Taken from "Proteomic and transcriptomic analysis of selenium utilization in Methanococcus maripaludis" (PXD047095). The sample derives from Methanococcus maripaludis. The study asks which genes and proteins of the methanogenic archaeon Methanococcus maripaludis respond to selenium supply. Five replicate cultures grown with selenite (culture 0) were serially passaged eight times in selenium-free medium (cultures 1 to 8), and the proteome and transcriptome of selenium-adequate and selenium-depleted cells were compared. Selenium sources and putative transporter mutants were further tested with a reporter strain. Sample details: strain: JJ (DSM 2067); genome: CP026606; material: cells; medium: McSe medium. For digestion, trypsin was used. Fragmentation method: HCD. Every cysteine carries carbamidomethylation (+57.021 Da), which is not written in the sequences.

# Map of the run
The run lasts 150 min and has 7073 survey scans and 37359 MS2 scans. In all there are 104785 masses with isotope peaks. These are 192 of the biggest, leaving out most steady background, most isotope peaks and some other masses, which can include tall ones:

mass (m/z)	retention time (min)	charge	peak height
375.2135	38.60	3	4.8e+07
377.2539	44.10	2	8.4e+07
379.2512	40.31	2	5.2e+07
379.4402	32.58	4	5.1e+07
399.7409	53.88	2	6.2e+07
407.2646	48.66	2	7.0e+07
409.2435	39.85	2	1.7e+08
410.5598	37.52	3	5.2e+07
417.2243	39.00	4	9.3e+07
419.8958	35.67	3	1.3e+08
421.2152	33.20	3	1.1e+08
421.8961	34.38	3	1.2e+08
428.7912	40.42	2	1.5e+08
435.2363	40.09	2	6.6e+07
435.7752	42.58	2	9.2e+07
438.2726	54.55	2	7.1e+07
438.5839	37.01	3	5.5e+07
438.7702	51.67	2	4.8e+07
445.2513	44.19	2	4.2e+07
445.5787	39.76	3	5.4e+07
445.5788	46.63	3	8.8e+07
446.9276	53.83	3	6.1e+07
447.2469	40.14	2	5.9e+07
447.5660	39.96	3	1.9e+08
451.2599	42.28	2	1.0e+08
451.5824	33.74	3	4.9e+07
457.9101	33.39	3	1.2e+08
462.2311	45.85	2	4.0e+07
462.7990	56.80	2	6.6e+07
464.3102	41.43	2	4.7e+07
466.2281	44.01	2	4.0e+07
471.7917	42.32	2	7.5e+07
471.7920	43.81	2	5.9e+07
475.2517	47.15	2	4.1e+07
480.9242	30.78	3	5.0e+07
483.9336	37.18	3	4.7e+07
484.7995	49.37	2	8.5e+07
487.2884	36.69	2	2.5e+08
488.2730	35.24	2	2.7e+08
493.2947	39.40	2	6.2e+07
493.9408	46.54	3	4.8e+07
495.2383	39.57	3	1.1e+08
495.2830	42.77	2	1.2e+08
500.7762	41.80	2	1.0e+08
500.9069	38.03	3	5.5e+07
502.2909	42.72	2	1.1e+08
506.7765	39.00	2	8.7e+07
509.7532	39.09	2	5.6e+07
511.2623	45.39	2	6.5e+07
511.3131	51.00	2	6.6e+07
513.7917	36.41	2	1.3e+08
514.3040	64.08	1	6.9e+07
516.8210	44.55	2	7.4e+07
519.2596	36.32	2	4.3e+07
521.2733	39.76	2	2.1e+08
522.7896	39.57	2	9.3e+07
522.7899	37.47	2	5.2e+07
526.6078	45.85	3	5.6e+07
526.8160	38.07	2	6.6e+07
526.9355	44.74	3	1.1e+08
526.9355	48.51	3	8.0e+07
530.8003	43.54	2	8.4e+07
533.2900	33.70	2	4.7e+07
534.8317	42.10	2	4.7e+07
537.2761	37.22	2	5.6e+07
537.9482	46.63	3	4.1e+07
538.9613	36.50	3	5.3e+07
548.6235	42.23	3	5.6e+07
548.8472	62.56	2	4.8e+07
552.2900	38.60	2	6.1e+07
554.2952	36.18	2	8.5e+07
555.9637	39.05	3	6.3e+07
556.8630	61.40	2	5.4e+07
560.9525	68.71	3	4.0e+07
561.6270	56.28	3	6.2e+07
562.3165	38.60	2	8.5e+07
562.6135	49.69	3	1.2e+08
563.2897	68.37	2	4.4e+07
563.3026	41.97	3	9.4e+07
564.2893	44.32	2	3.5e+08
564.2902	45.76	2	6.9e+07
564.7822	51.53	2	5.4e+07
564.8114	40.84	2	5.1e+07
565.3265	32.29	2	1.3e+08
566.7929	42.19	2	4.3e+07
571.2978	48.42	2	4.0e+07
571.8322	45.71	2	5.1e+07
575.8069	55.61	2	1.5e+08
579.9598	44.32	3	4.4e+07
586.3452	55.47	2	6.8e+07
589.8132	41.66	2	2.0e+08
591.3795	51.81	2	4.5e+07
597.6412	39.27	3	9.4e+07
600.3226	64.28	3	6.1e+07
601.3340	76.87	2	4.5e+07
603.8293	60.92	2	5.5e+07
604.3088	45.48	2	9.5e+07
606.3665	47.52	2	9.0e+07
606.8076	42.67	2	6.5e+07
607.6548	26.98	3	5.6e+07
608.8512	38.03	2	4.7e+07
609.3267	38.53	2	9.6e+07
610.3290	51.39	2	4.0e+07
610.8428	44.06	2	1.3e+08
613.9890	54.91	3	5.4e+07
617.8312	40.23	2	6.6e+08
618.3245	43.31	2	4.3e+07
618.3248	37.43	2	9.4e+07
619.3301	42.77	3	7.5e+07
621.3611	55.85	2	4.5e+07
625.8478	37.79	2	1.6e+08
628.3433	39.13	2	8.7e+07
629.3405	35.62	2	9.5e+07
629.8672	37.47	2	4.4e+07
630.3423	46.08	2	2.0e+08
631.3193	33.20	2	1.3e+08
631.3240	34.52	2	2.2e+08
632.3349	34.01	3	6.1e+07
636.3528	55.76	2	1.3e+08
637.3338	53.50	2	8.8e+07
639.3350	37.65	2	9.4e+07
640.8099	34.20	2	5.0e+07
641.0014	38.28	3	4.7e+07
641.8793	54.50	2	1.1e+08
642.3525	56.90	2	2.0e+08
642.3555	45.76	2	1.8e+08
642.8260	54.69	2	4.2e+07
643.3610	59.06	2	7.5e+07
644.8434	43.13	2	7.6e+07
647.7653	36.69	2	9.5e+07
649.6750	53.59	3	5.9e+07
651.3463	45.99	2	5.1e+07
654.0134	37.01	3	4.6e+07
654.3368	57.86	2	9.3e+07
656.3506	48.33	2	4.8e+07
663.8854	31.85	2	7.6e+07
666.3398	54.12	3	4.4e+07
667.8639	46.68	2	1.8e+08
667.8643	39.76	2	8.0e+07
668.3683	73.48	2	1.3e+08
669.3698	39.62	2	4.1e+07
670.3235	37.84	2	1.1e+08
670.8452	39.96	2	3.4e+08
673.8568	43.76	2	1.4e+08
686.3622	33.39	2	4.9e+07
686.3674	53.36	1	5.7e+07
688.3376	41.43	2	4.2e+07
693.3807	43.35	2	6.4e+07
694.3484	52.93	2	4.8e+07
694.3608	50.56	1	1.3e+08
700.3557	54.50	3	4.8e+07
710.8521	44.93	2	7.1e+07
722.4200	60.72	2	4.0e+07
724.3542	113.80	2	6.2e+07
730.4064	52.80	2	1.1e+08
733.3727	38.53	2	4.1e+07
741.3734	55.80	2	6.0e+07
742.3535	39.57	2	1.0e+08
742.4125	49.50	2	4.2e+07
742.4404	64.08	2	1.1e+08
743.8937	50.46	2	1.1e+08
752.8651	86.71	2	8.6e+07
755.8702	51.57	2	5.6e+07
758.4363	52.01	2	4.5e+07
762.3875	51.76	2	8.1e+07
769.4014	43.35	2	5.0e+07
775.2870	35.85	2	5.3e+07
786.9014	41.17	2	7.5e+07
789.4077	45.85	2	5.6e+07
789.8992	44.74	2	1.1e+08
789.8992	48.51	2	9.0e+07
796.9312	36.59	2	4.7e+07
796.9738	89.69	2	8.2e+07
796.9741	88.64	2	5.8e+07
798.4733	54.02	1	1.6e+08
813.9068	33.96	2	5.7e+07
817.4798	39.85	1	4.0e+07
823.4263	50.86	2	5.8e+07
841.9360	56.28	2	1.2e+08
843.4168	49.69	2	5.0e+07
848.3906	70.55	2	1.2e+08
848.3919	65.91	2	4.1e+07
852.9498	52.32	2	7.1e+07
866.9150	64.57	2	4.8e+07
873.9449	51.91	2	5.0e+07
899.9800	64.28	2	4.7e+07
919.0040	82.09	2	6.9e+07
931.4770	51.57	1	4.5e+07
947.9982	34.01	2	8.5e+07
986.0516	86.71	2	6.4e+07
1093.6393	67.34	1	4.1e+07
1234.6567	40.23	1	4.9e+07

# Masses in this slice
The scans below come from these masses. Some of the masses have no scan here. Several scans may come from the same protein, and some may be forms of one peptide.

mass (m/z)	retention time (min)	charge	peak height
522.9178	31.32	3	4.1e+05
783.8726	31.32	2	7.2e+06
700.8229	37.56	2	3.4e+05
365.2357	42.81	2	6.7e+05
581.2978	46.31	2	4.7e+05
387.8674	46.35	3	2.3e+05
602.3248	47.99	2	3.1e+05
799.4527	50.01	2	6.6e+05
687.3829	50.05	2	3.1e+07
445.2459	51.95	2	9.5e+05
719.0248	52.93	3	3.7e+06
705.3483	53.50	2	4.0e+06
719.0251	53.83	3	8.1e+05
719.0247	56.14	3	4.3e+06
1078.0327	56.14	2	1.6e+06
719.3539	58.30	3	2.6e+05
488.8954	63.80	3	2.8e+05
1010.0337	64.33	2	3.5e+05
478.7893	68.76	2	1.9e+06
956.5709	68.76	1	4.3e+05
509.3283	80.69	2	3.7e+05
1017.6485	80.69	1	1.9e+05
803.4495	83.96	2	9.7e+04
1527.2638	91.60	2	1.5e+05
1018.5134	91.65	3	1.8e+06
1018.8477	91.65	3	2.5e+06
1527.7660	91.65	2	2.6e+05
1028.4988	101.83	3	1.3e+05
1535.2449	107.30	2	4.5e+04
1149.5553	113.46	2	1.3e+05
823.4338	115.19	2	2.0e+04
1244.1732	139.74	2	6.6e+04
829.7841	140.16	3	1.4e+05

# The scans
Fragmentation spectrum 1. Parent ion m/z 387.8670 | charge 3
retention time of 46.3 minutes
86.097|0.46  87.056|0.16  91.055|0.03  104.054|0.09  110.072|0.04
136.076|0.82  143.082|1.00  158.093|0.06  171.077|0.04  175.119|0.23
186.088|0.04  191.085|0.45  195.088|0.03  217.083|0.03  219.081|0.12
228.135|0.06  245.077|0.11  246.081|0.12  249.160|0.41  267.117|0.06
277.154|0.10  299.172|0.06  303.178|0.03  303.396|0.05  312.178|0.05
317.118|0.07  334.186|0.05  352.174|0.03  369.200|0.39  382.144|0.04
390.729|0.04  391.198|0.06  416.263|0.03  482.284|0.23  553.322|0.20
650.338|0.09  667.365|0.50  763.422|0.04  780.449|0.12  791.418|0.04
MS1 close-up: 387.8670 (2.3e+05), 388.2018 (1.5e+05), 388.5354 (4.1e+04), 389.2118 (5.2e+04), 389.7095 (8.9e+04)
Top hit: SMYLNALGHR
Probability: 0.99
Protein: NurA domain protein (MMJJ_05290, A0A2L1CAP3)
Fragment matches:
ion	m/z
y1	175.119
y2	312.178
y3	369.200
y4	482.284
y5	553.322
y6	667.365
y6²⁺	334.186
y7	780.449
y7²⁺	390.729
b2	219.081
b3	382.144
y1-NH3	158.093
y3-NH3	352.174
y6-NH3	650.338
y7-NH3	763.422
a2	191.085
int NA	186.088
int GH	195.088
int LN	228.135
int YL-CO	249.160
int YL	277.154
int LNA	299.172
int YLN	391.198
imm. L/I	86.097
imm. N	87.056
imm. M	104.054
imm. H	110.072
imm. Y	136.076

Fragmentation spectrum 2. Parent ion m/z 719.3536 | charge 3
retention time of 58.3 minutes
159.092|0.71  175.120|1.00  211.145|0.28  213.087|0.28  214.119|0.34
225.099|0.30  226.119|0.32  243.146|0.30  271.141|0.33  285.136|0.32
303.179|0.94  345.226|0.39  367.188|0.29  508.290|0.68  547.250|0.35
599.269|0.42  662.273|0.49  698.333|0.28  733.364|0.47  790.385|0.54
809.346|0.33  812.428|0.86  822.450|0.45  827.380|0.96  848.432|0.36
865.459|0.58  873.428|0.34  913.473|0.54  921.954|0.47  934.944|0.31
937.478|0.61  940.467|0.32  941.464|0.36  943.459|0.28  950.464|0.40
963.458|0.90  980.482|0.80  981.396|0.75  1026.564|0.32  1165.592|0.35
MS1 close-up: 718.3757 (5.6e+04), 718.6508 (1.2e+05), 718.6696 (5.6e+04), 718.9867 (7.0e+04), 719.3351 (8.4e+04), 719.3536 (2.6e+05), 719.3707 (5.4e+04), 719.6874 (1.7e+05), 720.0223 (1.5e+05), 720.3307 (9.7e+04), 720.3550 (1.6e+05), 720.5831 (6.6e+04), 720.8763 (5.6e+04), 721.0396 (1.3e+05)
Top hit: not identified

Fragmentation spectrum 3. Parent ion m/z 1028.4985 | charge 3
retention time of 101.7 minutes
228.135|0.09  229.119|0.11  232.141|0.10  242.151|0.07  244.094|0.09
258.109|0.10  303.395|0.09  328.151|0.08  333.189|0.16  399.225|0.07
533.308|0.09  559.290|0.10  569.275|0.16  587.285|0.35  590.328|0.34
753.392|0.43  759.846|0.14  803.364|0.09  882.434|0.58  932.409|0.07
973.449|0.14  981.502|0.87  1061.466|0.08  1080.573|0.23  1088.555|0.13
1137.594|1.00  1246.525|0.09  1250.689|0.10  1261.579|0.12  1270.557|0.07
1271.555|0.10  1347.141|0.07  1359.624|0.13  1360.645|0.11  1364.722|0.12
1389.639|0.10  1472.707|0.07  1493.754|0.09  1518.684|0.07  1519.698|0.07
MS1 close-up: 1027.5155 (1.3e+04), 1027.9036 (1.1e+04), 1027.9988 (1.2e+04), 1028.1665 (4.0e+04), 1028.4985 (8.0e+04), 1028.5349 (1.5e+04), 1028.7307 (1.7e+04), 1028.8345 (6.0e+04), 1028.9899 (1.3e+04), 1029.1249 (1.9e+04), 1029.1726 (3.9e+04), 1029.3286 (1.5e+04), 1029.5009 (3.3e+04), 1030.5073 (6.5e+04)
Top hit: VGEGPFPTEM(ox)SLQEAENLGVVEYGTVTGR with an M+1 precursor
Probability: 0.90
Fragment matches:
ion	m/z
y2	232.141
y3	333.189
y5	533.308
y6	590.328
y7	753.392
y8	882.434
y9	981.502
y10	1080.573
y11	1137.594
y12	1250.689
y13	1364.722
y14	1493.754
b6	587.285
b10	1061.466
b12	1261.579
b13	1389.639
b14	1518.684
b6-H2O	569.275
a6	559.290
int NL	228.135
int VE	229.119
int LQ	242.151
int EN	244.094
int QE	258.109
int PTE	328.151
b14 isotope	1519.698

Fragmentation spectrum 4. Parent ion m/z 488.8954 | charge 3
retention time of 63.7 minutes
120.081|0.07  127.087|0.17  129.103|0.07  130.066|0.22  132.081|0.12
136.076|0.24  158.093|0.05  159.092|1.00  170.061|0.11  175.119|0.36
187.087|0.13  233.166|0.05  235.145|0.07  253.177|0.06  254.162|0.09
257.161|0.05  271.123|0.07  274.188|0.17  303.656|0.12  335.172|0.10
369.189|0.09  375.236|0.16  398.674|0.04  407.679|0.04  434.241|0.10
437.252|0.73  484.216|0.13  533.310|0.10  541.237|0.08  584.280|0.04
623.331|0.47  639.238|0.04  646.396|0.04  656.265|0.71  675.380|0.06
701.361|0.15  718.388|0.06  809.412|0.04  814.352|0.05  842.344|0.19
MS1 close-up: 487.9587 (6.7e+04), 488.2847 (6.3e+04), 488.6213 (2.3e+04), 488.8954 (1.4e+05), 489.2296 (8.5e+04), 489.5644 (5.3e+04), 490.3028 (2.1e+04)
Top hit: RPDDGDWWYVR
Probability: 0.99
Protein: Small ribosomal subunit protein eS19 (rps19e, A0A2L1CAD7)
Fragment matches:
ion	m/z
y1	175.119
y2	274.188
y3	437.252
y4	623.331
y5	809.412
b2	254.162
b3	369.189
b4	484.216
b5	541.237
b5²⁺	271.123
b6	656.265
b7	842.344
y1-NH3	158.093
y2-NH3	257.161
y4-NH3²⁺	303.656
b6-NH3	639.238
a7	814.352
imm. Y	136.076
imm. W	159.092

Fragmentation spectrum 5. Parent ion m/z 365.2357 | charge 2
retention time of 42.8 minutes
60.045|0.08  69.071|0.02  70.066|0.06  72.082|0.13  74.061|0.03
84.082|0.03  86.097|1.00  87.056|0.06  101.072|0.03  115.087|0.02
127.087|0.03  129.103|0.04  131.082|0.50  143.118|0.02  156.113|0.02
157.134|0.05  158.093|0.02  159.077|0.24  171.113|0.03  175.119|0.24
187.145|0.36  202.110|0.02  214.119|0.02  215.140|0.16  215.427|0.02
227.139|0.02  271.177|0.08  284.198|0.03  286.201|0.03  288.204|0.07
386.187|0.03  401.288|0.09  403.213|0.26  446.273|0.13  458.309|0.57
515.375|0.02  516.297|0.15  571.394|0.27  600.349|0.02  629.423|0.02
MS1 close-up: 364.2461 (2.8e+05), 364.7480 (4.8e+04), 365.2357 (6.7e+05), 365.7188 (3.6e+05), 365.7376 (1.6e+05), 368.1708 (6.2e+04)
Top hit: SALGIIR
Probability: 0.99
Protein: HEAT repeat protein (HNP85_000740, A0A8T4H090)
Fragment matches:
ion	m/z
y1	175.119
y2	288.204
y3	401.288
y4	458.309
y5	571.394
y5²⁺	286.201
b2	159.077
y1-NH3	158.093
y2-NH3	271.177
a1	60.045
a2	131.082
int LG-CO	143.118
int LG	171.113
int LGI	284.198
imm. L/I	86.097

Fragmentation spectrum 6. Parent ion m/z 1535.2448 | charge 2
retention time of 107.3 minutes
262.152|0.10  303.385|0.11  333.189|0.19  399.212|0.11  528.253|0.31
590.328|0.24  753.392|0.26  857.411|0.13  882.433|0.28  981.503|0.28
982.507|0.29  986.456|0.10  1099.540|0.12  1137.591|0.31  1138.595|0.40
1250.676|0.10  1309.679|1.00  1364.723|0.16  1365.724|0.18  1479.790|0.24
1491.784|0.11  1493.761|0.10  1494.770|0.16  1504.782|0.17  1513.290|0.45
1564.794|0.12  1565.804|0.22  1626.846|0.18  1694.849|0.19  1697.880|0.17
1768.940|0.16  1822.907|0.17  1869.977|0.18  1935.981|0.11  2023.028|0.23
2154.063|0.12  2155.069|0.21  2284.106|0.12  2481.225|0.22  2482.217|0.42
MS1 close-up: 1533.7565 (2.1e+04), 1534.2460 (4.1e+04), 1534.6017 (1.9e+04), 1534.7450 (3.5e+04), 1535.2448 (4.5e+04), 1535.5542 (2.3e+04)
Top hit: VGEGPFPTEMSLQEAEDLGVVEYGTVTGR with an M+2 precursor
Probability: 0.99
Protein: Adenylosuccinate synthetase (purA, A0A8T3VXK4)
Fragment matches:
ion	m/z
y3	333.189
y6	590.328
y7	753.392
y8	882.433
y9	981.503
y11	1137.591
y12	1250.676
y13	1365.724
y14	1494.770
y15	1565.804
y16	1694.849
y17	1822.907
y18	1935.981
y19	2023.028
y20	2154.063
y23	2481.225
y9 isotope	982.507
y11 isotope	1138.595
y20 isotope	2155.069
y23 isotope	2482.217

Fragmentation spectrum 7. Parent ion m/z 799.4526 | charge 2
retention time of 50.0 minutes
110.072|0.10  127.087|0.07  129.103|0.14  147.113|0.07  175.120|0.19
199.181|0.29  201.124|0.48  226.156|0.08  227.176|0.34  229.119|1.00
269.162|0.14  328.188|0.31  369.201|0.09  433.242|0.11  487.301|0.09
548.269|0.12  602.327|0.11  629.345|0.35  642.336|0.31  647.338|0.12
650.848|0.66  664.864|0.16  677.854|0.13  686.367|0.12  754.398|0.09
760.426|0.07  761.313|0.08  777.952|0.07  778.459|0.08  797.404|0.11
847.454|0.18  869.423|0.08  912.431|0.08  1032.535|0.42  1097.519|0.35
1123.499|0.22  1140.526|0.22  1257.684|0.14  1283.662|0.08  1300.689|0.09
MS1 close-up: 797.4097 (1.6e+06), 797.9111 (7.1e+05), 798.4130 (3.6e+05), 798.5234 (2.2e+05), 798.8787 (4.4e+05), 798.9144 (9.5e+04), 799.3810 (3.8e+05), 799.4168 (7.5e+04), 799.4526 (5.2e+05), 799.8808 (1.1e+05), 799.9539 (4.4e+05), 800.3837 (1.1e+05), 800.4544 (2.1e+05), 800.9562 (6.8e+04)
Top hit: IIAPK(carb)GQSLVDNTAK
Probability: 0.90
Protein: Small ribosomal subunit protein eS19 (rps19e, A0A2L1CAD7)
Fragment matches:
ion	m/z
y1	147.113
y4	433.242
y5	548.269
y6	647.338
y7	760.426
y8	847.454
y10	1032.535
y11²⁺	602.327
y12	1300.689
y12²⁺	650.848
y13²⁺	686.367
b2	227.176
y1-H2O	129.103
y2-NH3	201.124
y12-NH3	1283.662
y12-NH3²⁺	642.336
y13-NH3²⁺	677.854
a2	199.181
int PK(carb)	269.162
int LVD	328.188

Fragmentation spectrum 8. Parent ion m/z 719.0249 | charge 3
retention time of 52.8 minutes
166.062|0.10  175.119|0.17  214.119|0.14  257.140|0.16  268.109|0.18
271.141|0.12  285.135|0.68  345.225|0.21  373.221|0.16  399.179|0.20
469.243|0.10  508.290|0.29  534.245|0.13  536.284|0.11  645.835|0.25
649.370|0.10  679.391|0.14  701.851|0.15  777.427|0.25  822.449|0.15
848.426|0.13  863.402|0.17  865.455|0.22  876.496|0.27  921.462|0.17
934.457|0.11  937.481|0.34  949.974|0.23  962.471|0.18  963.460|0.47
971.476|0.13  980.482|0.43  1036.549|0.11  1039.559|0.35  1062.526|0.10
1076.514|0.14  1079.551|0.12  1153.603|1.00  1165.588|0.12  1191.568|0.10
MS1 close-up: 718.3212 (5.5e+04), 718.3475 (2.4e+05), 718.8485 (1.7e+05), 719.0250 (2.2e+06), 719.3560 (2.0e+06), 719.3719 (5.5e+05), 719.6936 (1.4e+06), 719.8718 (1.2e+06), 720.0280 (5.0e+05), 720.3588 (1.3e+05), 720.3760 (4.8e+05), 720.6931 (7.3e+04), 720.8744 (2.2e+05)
Top hit: GGVGPNAGHTVEVDGEK(carb)YGIR
Probability: 0.40
Other contenders: other 0.60
Protein: Adenylosuccinate synthetase (purA, A0A8T3VXK4), if the peptide is right
Fragment matches:
ion	m/z
y1	175.119
y3	345.225
y4	508.290
y5	679.391
y7	865.455
y8	980.482
y9	1079.551
y18²⁺	971.476
b3	214.119
b4	271.141
b12	1076.514
y7-NH3	848.426
y8-H2O	962.471
y8-NH3	963.460
y9-NH3	1062.526
y10-NH3	1191.568
y17-NH3²⁺	934.457

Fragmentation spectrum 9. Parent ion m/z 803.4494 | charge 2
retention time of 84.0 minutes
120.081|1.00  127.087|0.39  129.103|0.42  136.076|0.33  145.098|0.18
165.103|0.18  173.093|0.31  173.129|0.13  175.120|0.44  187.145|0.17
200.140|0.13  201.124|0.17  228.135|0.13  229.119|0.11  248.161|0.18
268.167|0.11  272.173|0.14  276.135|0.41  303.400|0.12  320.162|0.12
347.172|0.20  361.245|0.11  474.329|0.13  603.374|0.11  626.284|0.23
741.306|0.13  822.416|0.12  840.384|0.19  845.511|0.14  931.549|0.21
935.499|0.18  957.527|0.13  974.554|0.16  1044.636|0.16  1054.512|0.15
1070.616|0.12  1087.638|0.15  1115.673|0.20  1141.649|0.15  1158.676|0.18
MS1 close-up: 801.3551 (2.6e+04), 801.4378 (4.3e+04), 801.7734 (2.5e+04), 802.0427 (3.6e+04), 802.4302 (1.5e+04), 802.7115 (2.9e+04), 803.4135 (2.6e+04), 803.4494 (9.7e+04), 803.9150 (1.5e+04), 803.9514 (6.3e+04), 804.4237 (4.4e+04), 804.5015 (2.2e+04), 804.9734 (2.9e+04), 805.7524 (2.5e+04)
Top hit: TAFQALEAK(carb)ELLTK
Probability: 0.90
Protein: Small ribosomal subunit protein eS19 (rps19e, A0A2L1CAD7)
Fragment matches:
ion	m/z
y2	248.161
y3	361.245
y4	474.329
y5	603.374
y7	845.511
y8	974.554
y9	1087.638
y10	1158.676
b2	173.093
b3	320.162
y1-H2O	129.103
y8-NH3	957.527
y9-NH3	1070.616
y10-NH3	1141.649
a2	145.098
int AFQ	347.172
imm. F	120.081

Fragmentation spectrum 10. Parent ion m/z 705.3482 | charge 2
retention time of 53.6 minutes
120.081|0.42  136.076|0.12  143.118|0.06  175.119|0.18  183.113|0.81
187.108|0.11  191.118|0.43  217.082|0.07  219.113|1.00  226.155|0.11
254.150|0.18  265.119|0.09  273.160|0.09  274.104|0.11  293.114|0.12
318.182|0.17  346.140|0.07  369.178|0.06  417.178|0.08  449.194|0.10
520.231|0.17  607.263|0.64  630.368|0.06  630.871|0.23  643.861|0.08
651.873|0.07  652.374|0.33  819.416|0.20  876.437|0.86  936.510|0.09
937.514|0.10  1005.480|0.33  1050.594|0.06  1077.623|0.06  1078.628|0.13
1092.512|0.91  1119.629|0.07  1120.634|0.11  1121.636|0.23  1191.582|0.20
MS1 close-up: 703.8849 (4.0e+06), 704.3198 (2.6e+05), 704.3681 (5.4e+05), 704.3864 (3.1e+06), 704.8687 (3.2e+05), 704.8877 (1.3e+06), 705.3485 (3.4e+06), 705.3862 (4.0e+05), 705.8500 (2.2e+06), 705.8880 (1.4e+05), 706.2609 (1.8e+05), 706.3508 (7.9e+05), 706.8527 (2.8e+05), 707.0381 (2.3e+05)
Top hit: FAVSEGIVSACNR
Probability: 0.99
Protein: Putative transcriptional regulator (HNP90_000962, A0A7J9PFP6)
Fragment matches:
ion	m/z
y1	175.119
y3	449.194
y4	520.231
y5	607.263
y7	819.416
y8	876.437
y9	1005.480
y10	1092.512
y11	1191.582
b2	219.113
b3	318.182
a2	191.118
int VS	187.108
int SE	217.082
int SEG	274.104
imm. F	120.081

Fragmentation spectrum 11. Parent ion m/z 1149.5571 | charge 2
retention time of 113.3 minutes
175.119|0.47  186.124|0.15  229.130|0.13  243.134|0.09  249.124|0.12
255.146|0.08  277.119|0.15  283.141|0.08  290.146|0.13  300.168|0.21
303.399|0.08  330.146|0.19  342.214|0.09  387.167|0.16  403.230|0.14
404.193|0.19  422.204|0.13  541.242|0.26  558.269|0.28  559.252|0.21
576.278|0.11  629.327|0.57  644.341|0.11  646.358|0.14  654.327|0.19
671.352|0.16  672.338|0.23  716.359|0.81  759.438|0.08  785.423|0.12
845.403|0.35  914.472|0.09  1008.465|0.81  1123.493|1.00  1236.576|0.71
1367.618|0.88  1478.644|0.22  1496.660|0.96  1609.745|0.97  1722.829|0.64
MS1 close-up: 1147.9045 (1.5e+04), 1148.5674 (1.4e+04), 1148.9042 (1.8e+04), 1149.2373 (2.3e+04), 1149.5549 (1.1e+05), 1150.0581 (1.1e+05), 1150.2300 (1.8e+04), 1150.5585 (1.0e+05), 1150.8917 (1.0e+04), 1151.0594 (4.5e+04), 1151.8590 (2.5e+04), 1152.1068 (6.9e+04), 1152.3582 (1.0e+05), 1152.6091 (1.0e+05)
Top hit: EFAGK(carb)LLEMIDYESPEIDR
Probability: 0.90
Protein: HEAT repeat protein (HNP85_000740, A0A8T4H090)
Fragment matches:
ion	m/z
y1	175.119
y2	290.146
y3	403.230
y5	629.327
y6	716.359
y7	845.403
y8	1008.465
y9	1123.493
y10	1236.576
y11	1367.618
y12	1496.660
y13	1609.745
y14	1722.829
b2	277.119
b5	576.278
y12-H2O	1478.644
b3-H2O	330.146
b4-H2O	387.167
b5-H2O	558.269
b5-NH3	559.252
b6-H2O	671.352
b6-NH3	672.338
b7-NH3	785.423
b8-NH3	914.472
a2	249.124
int GK(carb)	229.130
int LE	243.134
int AGK(carb)	300.168
int GK(carb)L	342.214

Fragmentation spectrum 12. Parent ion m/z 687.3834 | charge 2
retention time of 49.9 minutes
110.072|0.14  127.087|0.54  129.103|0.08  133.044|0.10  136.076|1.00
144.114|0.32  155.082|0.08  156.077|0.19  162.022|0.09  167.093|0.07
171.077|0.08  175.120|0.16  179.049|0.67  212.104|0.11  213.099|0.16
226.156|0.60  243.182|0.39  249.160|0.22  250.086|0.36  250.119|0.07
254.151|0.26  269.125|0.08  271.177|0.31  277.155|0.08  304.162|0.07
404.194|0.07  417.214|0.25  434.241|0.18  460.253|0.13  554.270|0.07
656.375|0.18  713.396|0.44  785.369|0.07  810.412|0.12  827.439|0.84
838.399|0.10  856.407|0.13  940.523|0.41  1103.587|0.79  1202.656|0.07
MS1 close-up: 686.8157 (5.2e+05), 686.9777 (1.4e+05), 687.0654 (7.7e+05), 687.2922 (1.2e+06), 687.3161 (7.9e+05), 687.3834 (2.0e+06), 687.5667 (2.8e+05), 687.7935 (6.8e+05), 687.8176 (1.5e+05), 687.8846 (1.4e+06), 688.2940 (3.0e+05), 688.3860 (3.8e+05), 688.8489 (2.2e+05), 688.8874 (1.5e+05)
Top hit: K(carb)VYINGPVGVER
Probability: 0.75
Other contenders: (carb)-KVYINGPVGVER 0.15
Protein: Small ribosomal subunit protein eS19 (rps19e, A0A2L1CAD7)
Fragment matches, assuming the first:
ion	m/z
y1	175.120
y2	304.162
y4	460.253
y6	656.375
y7	713.396
y8	827.439
y9	940.523
y10	1103.587
y11	1202.656
b2	271.177
b3	434.241
y8-NH3	810.412
b2-NH3	254.151
b3-NH3	417.214
a1	144.114
a2	243.182
int GP-CO	127.087
int GP	155.082
int YI-CO	249.160
int NGP	269.125
int YI	277.155
imm. Y	136.076

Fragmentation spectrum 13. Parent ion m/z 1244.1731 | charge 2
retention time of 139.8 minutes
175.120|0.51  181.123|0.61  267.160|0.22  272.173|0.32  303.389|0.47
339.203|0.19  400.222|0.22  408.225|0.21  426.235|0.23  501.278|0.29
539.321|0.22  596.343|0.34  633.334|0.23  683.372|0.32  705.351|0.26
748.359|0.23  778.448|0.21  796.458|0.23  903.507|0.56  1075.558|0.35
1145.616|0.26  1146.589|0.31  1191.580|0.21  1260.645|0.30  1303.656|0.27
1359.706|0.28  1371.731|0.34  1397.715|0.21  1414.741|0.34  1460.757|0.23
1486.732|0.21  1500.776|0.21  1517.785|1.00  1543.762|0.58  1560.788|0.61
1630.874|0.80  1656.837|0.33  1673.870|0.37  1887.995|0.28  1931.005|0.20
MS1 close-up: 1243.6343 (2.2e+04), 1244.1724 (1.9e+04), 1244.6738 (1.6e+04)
Top hit: no reliable match

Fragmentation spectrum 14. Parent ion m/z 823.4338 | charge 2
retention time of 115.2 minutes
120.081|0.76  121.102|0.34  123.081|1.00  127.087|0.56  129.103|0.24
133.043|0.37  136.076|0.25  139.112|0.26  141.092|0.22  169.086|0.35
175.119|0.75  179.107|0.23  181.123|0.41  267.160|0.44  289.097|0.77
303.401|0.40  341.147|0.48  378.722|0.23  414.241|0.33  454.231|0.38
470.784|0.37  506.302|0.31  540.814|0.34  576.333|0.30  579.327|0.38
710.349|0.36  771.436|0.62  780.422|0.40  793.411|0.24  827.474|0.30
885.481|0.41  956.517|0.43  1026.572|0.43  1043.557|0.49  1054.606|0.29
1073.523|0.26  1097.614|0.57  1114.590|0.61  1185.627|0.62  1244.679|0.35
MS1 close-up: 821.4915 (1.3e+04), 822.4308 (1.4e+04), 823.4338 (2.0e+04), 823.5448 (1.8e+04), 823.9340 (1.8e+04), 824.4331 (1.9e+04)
Top hit: AGCLFAYLK(carb)SVAFR
Probability: 0.40
Other contenders: other 0.60
Protein: NurA domain protein (MMJJ_05290, A0A2L1CAP3), if the peptide is right
Fragment matches:
ion	m/z
y1	175.119
y5	579.327
y8	1026.572
y9	1097.614
y10	1244.679
b3	289.097
imm. F	120.081
imm. C(cam)	133.043
imm. Y	136.076

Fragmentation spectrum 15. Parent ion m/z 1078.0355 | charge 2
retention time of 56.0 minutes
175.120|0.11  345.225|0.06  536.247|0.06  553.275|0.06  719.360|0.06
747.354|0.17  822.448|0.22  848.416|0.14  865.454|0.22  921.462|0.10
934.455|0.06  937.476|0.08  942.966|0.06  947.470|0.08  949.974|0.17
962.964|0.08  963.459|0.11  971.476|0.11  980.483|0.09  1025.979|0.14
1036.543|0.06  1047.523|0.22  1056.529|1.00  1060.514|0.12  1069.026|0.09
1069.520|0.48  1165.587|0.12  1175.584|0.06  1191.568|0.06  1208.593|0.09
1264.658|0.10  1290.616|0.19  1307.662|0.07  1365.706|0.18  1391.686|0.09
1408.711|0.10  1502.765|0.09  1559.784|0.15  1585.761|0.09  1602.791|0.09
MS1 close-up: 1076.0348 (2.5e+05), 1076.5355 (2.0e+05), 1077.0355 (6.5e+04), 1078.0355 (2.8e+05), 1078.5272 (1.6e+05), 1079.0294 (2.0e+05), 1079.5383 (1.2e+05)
Top hit: GGVGPNAGHTVEVDGEK(carb)YGIR
Probability: 0.85
Other contenders: other 0.15
Protein: Adenylosuccinate synthetase (purA, A0A8T3VXK4)
Fragment matches:
ion	m/z
y1	175.120
y3	345.225
y7	865.454
y8	980.483
y10	1208.593
y11	1307.662
y12	1408.711
y14	1602.791
y17²⁺	942.966
y18²⁺	971.476
b7	553.275
b9	747.354
b11	947.470
b13	1175.584
b14	1290.616
y8-NH3	963.459
y10-NH3	1191.568
y12-NH3	1391.686
y14-NH3	1585.761
y17-NH3²⁺	934.455
y18-NH3²⁺	962.964
b7-NH3	536.247
a9	719.360
precursor-H2O²⁺	1069.026
precursor-NH3²⁺	1069.520

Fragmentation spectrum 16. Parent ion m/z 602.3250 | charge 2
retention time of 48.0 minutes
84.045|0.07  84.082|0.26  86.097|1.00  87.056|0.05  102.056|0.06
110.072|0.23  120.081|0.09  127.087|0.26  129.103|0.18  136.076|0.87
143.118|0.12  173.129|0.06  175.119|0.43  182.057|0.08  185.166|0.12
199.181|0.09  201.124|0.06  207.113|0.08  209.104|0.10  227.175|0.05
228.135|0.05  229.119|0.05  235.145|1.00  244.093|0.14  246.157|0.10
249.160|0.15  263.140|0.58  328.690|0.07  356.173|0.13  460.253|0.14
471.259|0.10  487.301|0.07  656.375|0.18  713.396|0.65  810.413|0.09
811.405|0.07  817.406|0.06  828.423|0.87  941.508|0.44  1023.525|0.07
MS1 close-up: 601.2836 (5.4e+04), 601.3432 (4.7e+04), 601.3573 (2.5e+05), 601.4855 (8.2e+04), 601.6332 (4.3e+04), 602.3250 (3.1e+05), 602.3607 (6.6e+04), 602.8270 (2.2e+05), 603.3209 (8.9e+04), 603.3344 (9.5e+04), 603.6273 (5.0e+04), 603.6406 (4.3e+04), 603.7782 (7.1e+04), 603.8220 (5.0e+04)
Top hit: VYIN(deam)GPVGVER
Probability: 0.99
Protein: Small ribosomal subunit protein eS19 (rps19e, A0A2L1CAD7)
Fragment matches:
ion	m/z
y1	175.119
y4	460.253
y6	656.375
y6²⁺	328.690
y7	713.396
y8	828.423
y9	941.508
y9²⁺	471.259
b2	263.140
y8-H2O	810.413
y8-NH3	811.405
a2	235.145
int IN(deam)-CO	201.124
int IN(deam)	229.119
imm. E-H2O	84.045
imm. L/I	86.097
imm. E	102.056
imm. Y	136.076

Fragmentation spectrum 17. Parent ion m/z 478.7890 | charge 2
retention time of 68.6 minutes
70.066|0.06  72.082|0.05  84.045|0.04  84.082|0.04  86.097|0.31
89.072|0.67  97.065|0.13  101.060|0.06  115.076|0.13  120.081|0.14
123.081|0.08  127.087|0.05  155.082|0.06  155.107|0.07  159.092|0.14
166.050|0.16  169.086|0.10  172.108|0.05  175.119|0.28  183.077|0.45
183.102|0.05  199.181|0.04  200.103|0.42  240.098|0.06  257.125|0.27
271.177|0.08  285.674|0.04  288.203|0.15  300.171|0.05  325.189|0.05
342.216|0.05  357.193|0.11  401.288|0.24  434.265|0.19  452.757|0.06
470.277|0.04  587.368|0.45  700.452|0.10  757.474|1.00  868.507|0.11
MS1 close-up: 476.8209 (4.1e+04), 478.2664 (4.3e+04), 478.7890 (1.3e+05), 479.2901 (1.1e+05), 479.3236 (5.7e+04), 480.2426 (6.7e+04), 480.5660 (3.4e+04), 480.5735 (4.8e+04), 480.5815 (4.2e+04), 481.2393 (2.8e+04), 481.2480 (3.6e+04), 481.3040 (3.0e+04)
Top hit: AQGLWIIR
Probability: 0.99
Protein: HEAT repeat protein (HNP85_000740, A0A8T4H090)
Fragment matches:
ion	m/z
y1	175.119
y2	288.203
y3	401.288
y4	587.368
y5	700.452
y6	757.474
b2	200.103
b3	257.125
y2-NH3	271.177
y4-NH3²⁺	285.674
y5-NH3²⁺	342.216
y7-NH3	868.507
b2-NH3	183.077
b3-NH3	240.098
a2	172.108
precursor-NH3²⁺	470.277
int LW	300.171
int GLW	357.193
imm. Q-NH3	84.045
imm. L/I	86.097
imm. W	159.092

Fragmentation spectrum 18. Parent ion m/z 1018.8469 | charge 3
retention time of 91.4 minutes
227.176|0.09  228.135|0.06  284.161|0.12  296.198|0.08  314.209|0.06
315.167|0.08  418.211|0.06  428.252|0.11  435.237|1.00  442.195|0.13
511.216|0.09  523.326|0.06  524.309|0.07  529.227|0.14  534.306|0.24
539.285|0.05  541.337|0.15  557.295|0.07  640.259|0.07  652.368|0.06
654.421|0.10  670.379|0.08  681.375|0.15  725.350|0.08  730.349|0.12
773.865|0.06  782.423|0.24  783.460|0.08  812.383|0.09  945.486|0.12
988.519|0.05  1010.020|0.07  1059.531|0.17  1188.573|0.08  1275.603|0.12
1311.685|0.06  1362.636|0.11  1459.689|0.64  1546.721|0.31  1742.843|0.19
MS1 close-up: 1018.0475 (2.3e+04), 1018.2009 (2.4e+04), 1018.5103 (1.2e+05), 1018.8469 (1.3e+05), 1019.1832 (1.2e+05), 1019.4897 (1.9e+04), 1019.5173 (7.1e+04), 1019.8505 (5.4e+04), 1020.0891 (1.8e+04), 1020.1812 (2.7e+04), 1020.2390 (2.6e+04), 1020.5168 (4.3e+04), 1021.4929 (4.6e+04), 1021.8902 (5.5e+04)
Top hit: IISLNIEPSEQSPVSPSSENYTFVPYR with an M+1 precursor
Probability: 0.99
Protein: PRC-barrel domain protein (HNP85_000620, A0A2L1C826)
Fragment matches:
ion	m/z
y3	435.237
y4	534.306
y5	681.375
y6	782.423
y7	945.486
y8	1059.531
y9	1188.573
y10	1275.603
y11	1362.636
y12	1459.689
y12²⁺	730.349
y13	1546.721
y13²⁺	773.865
y15	1742.843
b2	227.176
b3	314.209
b5	541.337
b6	654.421
b7	783.460
b12	1311.685
y3-NH3	418.211
b3-H2O	296.198
b5-H2O	523.326
b5-NH3	524.309
int LN	228.135
int SPV	284.161
int SLN	315.167
int ISLN	428.252
int PSEQ	442.195
int PSEQS	529.227

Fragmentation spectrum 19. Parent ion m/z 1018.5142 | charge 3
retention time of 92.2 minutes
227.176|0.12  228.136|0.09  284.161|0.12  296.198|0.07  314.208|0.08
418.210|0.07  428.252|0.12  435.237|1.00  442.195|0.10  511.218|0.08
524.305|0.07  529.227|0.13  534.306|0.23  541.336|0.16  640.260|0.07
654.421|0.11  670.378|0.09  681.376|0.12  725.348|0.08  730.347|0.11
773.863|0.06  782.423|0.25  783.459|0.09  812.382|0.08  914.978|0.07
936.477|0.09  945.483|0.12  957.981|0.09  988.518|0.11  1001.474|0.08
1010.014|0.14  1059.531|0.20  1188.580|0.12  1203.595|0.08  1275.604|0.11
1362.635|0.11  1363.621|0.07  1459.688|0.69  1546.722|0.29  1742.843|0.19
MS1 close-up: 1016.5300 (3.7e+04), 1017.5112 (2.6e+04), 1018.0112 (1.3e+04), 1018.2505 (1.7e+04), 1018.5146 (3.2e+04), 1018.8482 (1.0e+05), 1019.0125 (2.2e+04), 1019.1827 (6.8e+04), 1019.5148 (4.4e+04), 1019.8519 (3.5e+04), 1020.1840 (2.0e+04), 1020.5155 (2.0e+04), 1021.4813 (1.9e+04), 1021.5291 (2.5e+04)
Top hit: IISLNIEPSEQSPVSPSSENYTFVPYR
Probability: 0.99
Protein: PRC-barrel domain protein (HNP85_000620, A0A2L1C826)
Fragment matches:
ion	m/z
y3	435.237
y4	534.306
y5	681.376
y6	782.423
y7	945.483
y8	1059.531
y9	1188.580
y10	1275.604
y11	1362.635
y12	1459.688
y12²⁺	730.347
y13	1546.722
y13²⁺	773.863
y15	1742.843
b2	227.176
b3	314.208
b5	541.336
b6	654.421
b7	783.459
y3-NH3	418.210
b3-H2O	296.198
b5-NH3	524.305
int LN	228.136
int SPV	284.161
int ISLN	428.252
int PSEQ	442.195
int PSEQS	529.227

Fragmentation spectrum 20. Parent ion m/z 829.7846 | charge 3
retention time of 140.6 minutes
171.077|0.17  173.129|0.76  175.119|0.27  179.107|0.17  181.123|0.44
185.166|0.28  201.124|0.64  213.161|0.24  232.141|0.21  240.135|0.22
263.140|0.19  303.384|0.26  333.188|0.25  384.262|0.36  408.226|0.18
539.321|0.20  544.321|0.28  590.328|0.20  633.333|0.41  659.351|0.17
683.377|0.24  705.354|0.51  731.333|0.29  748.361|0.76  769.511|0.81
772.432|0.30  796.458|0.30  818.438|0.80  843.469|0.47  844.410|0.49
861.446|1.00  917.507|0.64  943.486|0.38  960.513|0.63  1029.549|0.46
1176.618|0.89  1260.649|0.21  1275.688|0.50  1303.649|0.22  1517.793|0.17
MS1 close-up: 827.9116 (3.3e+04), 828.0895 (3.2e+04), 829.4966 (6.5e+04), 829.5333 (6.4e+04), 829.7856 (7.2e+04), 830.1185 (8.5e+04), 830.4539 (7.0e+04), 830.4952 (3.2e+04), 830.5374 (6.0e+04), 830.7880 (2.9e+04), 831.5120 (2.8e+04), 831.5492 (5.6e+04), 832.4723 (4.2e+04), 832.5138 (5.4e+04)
Top hit: SIVGSLGSIIGTVDDIVIDEK(carb)TGR
Probability: 0.40
Other contenders: other 0.60
Protein: PRC-barrel domain protein (HNP85_000620, A0A2L1C826), if the peptide is right
Fragment matches:
ion	m/z
y1	175.119
y2	232.141
y3	333.188
y5	633.333
y6	748.361
y7	861.446
y8	960.513
y11	1303.649
b2	201.124
y6-NH3	731.333
y8-NH3	943.486
b6-H2O	539.321
b8-H2O	683.377
b9-H2O	796.458
a2	173.129
int IV-CO	185.166
int IV	213.161

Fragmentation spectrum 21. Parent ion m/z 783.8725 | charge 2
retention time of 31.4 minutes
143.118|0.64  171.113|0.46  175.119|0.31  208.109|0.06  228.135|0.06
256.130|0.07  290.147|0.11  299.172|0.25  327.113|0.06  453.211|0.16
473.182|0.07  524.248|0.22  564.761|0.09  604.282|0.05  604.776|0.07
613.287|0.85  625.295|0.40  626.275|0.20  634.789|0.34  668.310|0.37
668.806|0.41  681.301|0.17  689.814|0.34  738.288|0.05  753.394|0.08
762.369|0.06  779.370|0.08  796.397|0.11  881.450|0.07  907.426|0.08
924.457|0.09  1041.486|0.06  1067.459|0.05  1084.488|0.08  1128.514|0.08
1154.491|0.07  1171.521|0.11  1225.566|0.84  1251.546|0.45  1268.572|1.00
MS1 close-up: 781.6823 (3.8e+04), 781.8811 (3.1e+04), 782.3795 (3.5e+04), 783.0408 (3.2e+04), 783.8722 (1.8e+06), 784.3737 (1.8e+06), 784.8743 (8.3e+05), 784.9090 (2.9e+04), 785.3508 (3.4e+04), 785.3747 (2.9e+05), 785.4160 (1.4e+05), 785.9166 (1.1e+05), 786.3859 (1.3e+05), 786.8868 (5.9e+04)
Top hit: AVQPSCQK(carb)TAYDR
Probability: 0.90
Protein: HEAT repeat protein (HNP85_000740, A0A8T4H090)
Fragment matches:
ion	m/z
y1	175.119
y2	290.147
y3	453.211
y4	524.248
y5	625.295
y6	796.397
y7	924.457
y8	1084.488
y9	1171.521
y10	1268.572
y10²⁺	634.789
b2	171.113
b3	299.172
y6-NH3	779.370
y7-NH3	907.426
y8-NH3	1067.459
y9-NH3	1154.491
y10-NH3	1251.546
y10-NH3²⁺	626.275
y11-H2O²⁺	689.814
a2	143.118
int VQ	228.135
int QPSC	473.182

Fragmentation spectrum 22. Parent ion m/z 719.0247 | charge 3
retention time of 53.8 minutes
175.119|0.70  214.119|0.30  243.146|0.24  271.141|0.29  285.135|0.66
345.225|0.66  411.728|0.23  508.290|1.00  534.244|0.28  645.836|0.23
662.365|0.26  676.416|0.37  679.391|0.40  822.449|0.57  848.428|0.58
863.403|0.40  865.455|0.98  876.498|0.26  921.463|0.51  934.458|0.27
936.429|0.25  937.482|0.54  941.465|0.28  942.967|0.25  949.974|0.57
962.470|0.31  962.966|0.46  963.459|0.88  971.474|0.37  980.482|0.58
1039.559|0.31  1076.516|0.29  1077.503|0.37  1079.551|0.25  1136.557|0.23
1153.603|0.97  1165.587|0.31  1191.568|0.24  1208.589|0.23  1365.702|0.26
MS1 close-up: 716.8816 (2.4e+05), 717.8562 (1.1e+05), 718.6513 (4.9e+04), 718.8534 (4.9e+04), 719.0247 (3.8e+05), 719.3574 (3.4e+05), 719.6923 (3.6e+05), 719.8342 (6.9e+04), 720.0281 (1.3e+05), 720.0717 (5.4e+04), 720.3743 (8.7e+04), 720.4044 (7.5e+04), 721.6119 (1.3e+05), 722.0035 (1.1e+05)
The same neutral mass as scan 15, at another charge, but 2 min earlier. Recurring here: scan 15's y1, y3, y7, y8, y10, y17²⁺ and y18²⁺.
Top hit: GGVGPNAGHTVEVDGEK(carb)YGIR
Probability: 0.90
Protein: Adenylosuccinate synthetase (purA, A0A8T3VXK4)
Fragment matches:
ion	m/z
y1	175.119
y3	345.225
y4	508.290
y5	679.391
y7	865.455
y8	980.482
y9	1079.551
y10	1208.589
y17²⁺	942.967
y18²⁺	971.474
b3	214.119
b4	271.141
b12	1076.516
y5-NH3	662.365
y7-NH3	848.428
y8-H2O	962.470
y8-NH3	963.459
y10-NH3	1191.568
y17-NH3²⁺	934.458
y18-NH3²⁺	962.966
a4	243.146

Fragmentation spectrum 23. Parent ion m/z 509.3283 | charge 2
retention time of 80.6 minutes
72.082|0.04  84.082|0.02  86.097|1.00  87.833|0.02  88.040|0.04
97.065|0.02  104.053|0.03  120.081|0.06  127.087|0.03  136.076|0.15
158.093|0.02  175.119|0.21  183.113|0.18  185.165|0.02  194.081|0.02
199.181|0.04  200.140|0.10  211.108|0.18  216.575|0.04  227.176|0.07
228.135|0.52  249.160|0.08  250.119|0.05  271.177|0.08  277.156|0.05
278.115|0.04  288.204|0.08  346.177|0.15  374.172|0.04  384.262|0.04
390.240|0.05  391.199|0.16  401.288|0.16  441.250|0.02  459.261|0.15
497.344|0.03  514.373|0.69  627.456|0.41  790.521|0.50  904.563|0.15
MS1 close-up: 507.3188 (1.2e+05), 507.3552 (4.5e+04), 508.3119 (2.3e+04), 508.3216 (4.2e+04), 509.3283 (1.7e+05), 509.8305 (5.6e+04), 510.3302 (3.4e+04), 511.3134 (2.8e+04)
Top hit: LNYILILR
Probability: 0.99
Protein: HEAT repeat protein (HNP85_000740, A0A8T4H090)
Fragment matches:
ion	m/z
y1	175.119
y2	288.204
y3	401.288
y4	514.373
y5	627.456
y6	790.521
y7	904.563
b2	228.135
b3	391.199
y1-NH3	158.093
y2-NH3	271.177
y3-NH3	384.262
y4-NH3	497.344
b2-NH3	211.108
b3-NH3	374.172
a2	200.140
int IL-CO	199.181
int IL	227.176
int YI-CO	249.160
int NY-CO	250.119
int YI	277.156
int NY	278.115
int YIL	390.240
imm. L/I	86.097
imm. Y	136.076

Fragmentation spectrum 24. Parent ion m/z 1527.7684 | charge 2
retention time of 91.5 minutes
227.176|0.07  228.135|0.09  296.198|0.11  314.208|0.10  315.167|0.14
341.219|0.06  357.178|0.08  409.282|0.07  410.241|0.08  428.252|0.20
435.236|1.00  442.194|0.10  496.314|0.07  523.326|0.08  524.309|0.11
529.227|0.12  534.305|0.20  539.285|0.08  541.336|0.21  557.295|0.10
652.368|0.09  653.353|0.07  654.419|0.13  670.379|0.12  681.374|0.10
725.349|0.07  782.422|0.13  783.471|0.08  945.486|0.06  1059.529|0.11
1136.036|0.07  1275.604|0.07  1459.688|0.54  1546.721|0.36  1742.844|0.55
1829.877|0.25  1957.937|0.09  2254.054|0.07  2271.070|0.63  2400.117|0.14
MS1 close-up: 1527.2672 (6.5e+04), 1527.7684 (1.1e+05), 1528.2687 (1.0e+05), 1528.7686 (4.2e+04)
Top hit: IISLNIEPSEQSPVSPSSENYTFVPYR with an M+1 precursor
Probability: 0.98
Protein: PRC-barrel domain protein (HNP85_000620, A0A2L1C826)
Fragment matches:
ion	m/z
y3	435.236
y4	534.305
y5	681.374
y6	782.422
y7	945.486
y8	1059.529
y10	1275.604
y12	1459.688
y13	1546.721
y15	1742.844
y16	1829.877
y17	1957.937
y20	2271.070
y20²⁺	1136.036
y21	2400.117
b2	227.176
b3	314.208
b5	541.336
b6	654.419
b7	783.471
b3-H2O	296.198
b4-H2O	409.282
b5-H2O	523.326
b5-NH3	524.309
int LN	228.135
int SLN	315.167
int LNI	341.219
int NIE	357.178
int ISLN	428.252
int PSEQ	442.194
int PSEQS	529.227

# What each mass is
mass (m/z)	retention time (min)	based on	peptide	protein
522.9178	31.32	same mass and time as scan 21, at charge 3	AVQPSCQK(carb)TAYDR	HEAT repeat protein (A0A8T4H090)
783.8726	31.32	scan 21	AVQPSCQK(carb)TAYDR	HEAT repeat protein (A0A8T4H090)
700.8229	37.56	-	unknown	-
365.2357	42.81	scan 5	SALGIIR	HEAT repeat protein (A0A8T4H090)
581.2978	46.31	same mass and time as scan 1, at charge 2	SMYLNALGHR	NurA domain protein (A0A2L1CAP3)
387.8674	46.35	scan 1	SMYLNALGHR	NurA domain protein (A0A2L1CAP3)
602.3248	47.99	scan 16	VYIN(deam)GPVGVER	rps19e
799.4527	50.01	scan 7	IIAPK(carb)GQSLVDNTAK	rps19e
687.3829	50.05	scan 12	K(carb)VYINGPVGVER (site uncertain)	rps19e
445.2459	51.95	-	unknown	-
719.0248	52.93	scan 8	GGVGPNAGHTVEVDGEK(carb)YGIR (only a guess)	purA, if the peptide is right
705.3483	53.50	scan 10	FAVSEGIVSACNR	Putative transcriptional regulator (A0A7J9PFP6)
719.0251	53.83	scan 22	GGVGPNAGHTVEVDGEK(carb)YGIR	purA
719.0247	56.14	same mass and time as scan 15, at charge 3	GGVGPNAGHTVEVDGEK(carb)YGIR	purA
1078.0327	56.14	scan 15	GGVGPNAGHTVEVDGEK(carb)YGIR	purA
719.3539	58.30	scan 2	unknown	-
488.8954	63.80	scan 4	RPDDGDWWYVR	rps19e
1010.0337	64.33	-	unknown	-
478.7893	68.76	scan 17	AQGLWIIR	HEAT repeat protein (A0A8T4H090)
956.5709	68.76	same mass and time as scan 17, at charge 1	AQGLWIIR	HEAT repeat protein (A0A8T4H090)
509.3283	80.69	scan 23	LNYILILR	HEAT repeat protein (A0A8T4H090)
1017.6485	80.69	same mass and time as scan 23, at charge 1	LNYILILR	HEAT repeat protein (A0A8T4H090)
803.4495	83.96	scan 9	TAFQALEAK(carb)ELLTK	rps19e
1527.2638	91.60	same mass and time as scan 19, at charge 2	IISLNIEPSEQSPVSPSSENYTFVPYR	PRC-barrel domain protein (A0A2L1C826)
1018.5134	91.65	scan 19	IISLNIEPSEQSPVSPSSENYTFVPYR	PRC-barrel domain protein (A0A2L1C826)
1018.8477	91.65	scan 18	IISLNIEPSEQSPVSPSSENYTFVPYR with an M+1 precursor	PRC-barrel domain protein (A0A2L1C826)
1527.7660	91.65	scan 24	IISLNIEPSEQSPVSPSSENYTFVPYR with an M+1 precursor	PRC-barrel domain protein (A0A2L1C826)
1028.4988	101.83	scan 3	VGEGPFPTEM(ox)SLQEAENLGVVEYGTVTGR with an M+1 precursor	-
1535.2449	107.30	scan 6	VGEGPFPTEMSLQEAEDLGVVEYGTVTGR with an M+2 precursor	purA
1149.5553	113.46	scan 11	EFAGK(carb)LLEMIDYESPEIDR	HEAT repeat protein (A0A8T4H090)
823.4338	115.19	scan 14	AGCLFAYLK(carb)SVAFR (only a guess)	NurA domain protein (A0A2L1CAP3), if the peptide is right
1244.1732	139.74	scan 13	unknown	-
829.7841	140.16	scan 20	SIVGSLGSIIGTVDDIVIDEK(carb)TGR (only a guess)	PRC-barrel domain protein (A0A2L1C826), if the peptide is right

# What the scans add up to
- Scans 4, 7, 9, 12 and 16: 5 peptides of Small ribosomal subunit protein eS19 (rps19e, A0A2L1CAD7). These scans cover residues 43-53, 60-71, 99-112 and 119-133 of its 141 residues.
- Scans 5, 11, 17, 21 and 23: 5 peptides of HEAT repeat protein (HNP85_000740, A0A8T4H090). These scans cover residues 448-455, 490-497, 568-574, 694-712 and 825-837 of its 976 residues.
- Scans 6, 15 and 22: 2 peptides of Adenylosuccinate synthetase (purA, A0A8T3VXK4). These scans cover residues 35-55 and 228-256 of its 338 residues. Scan 8 may belong here too.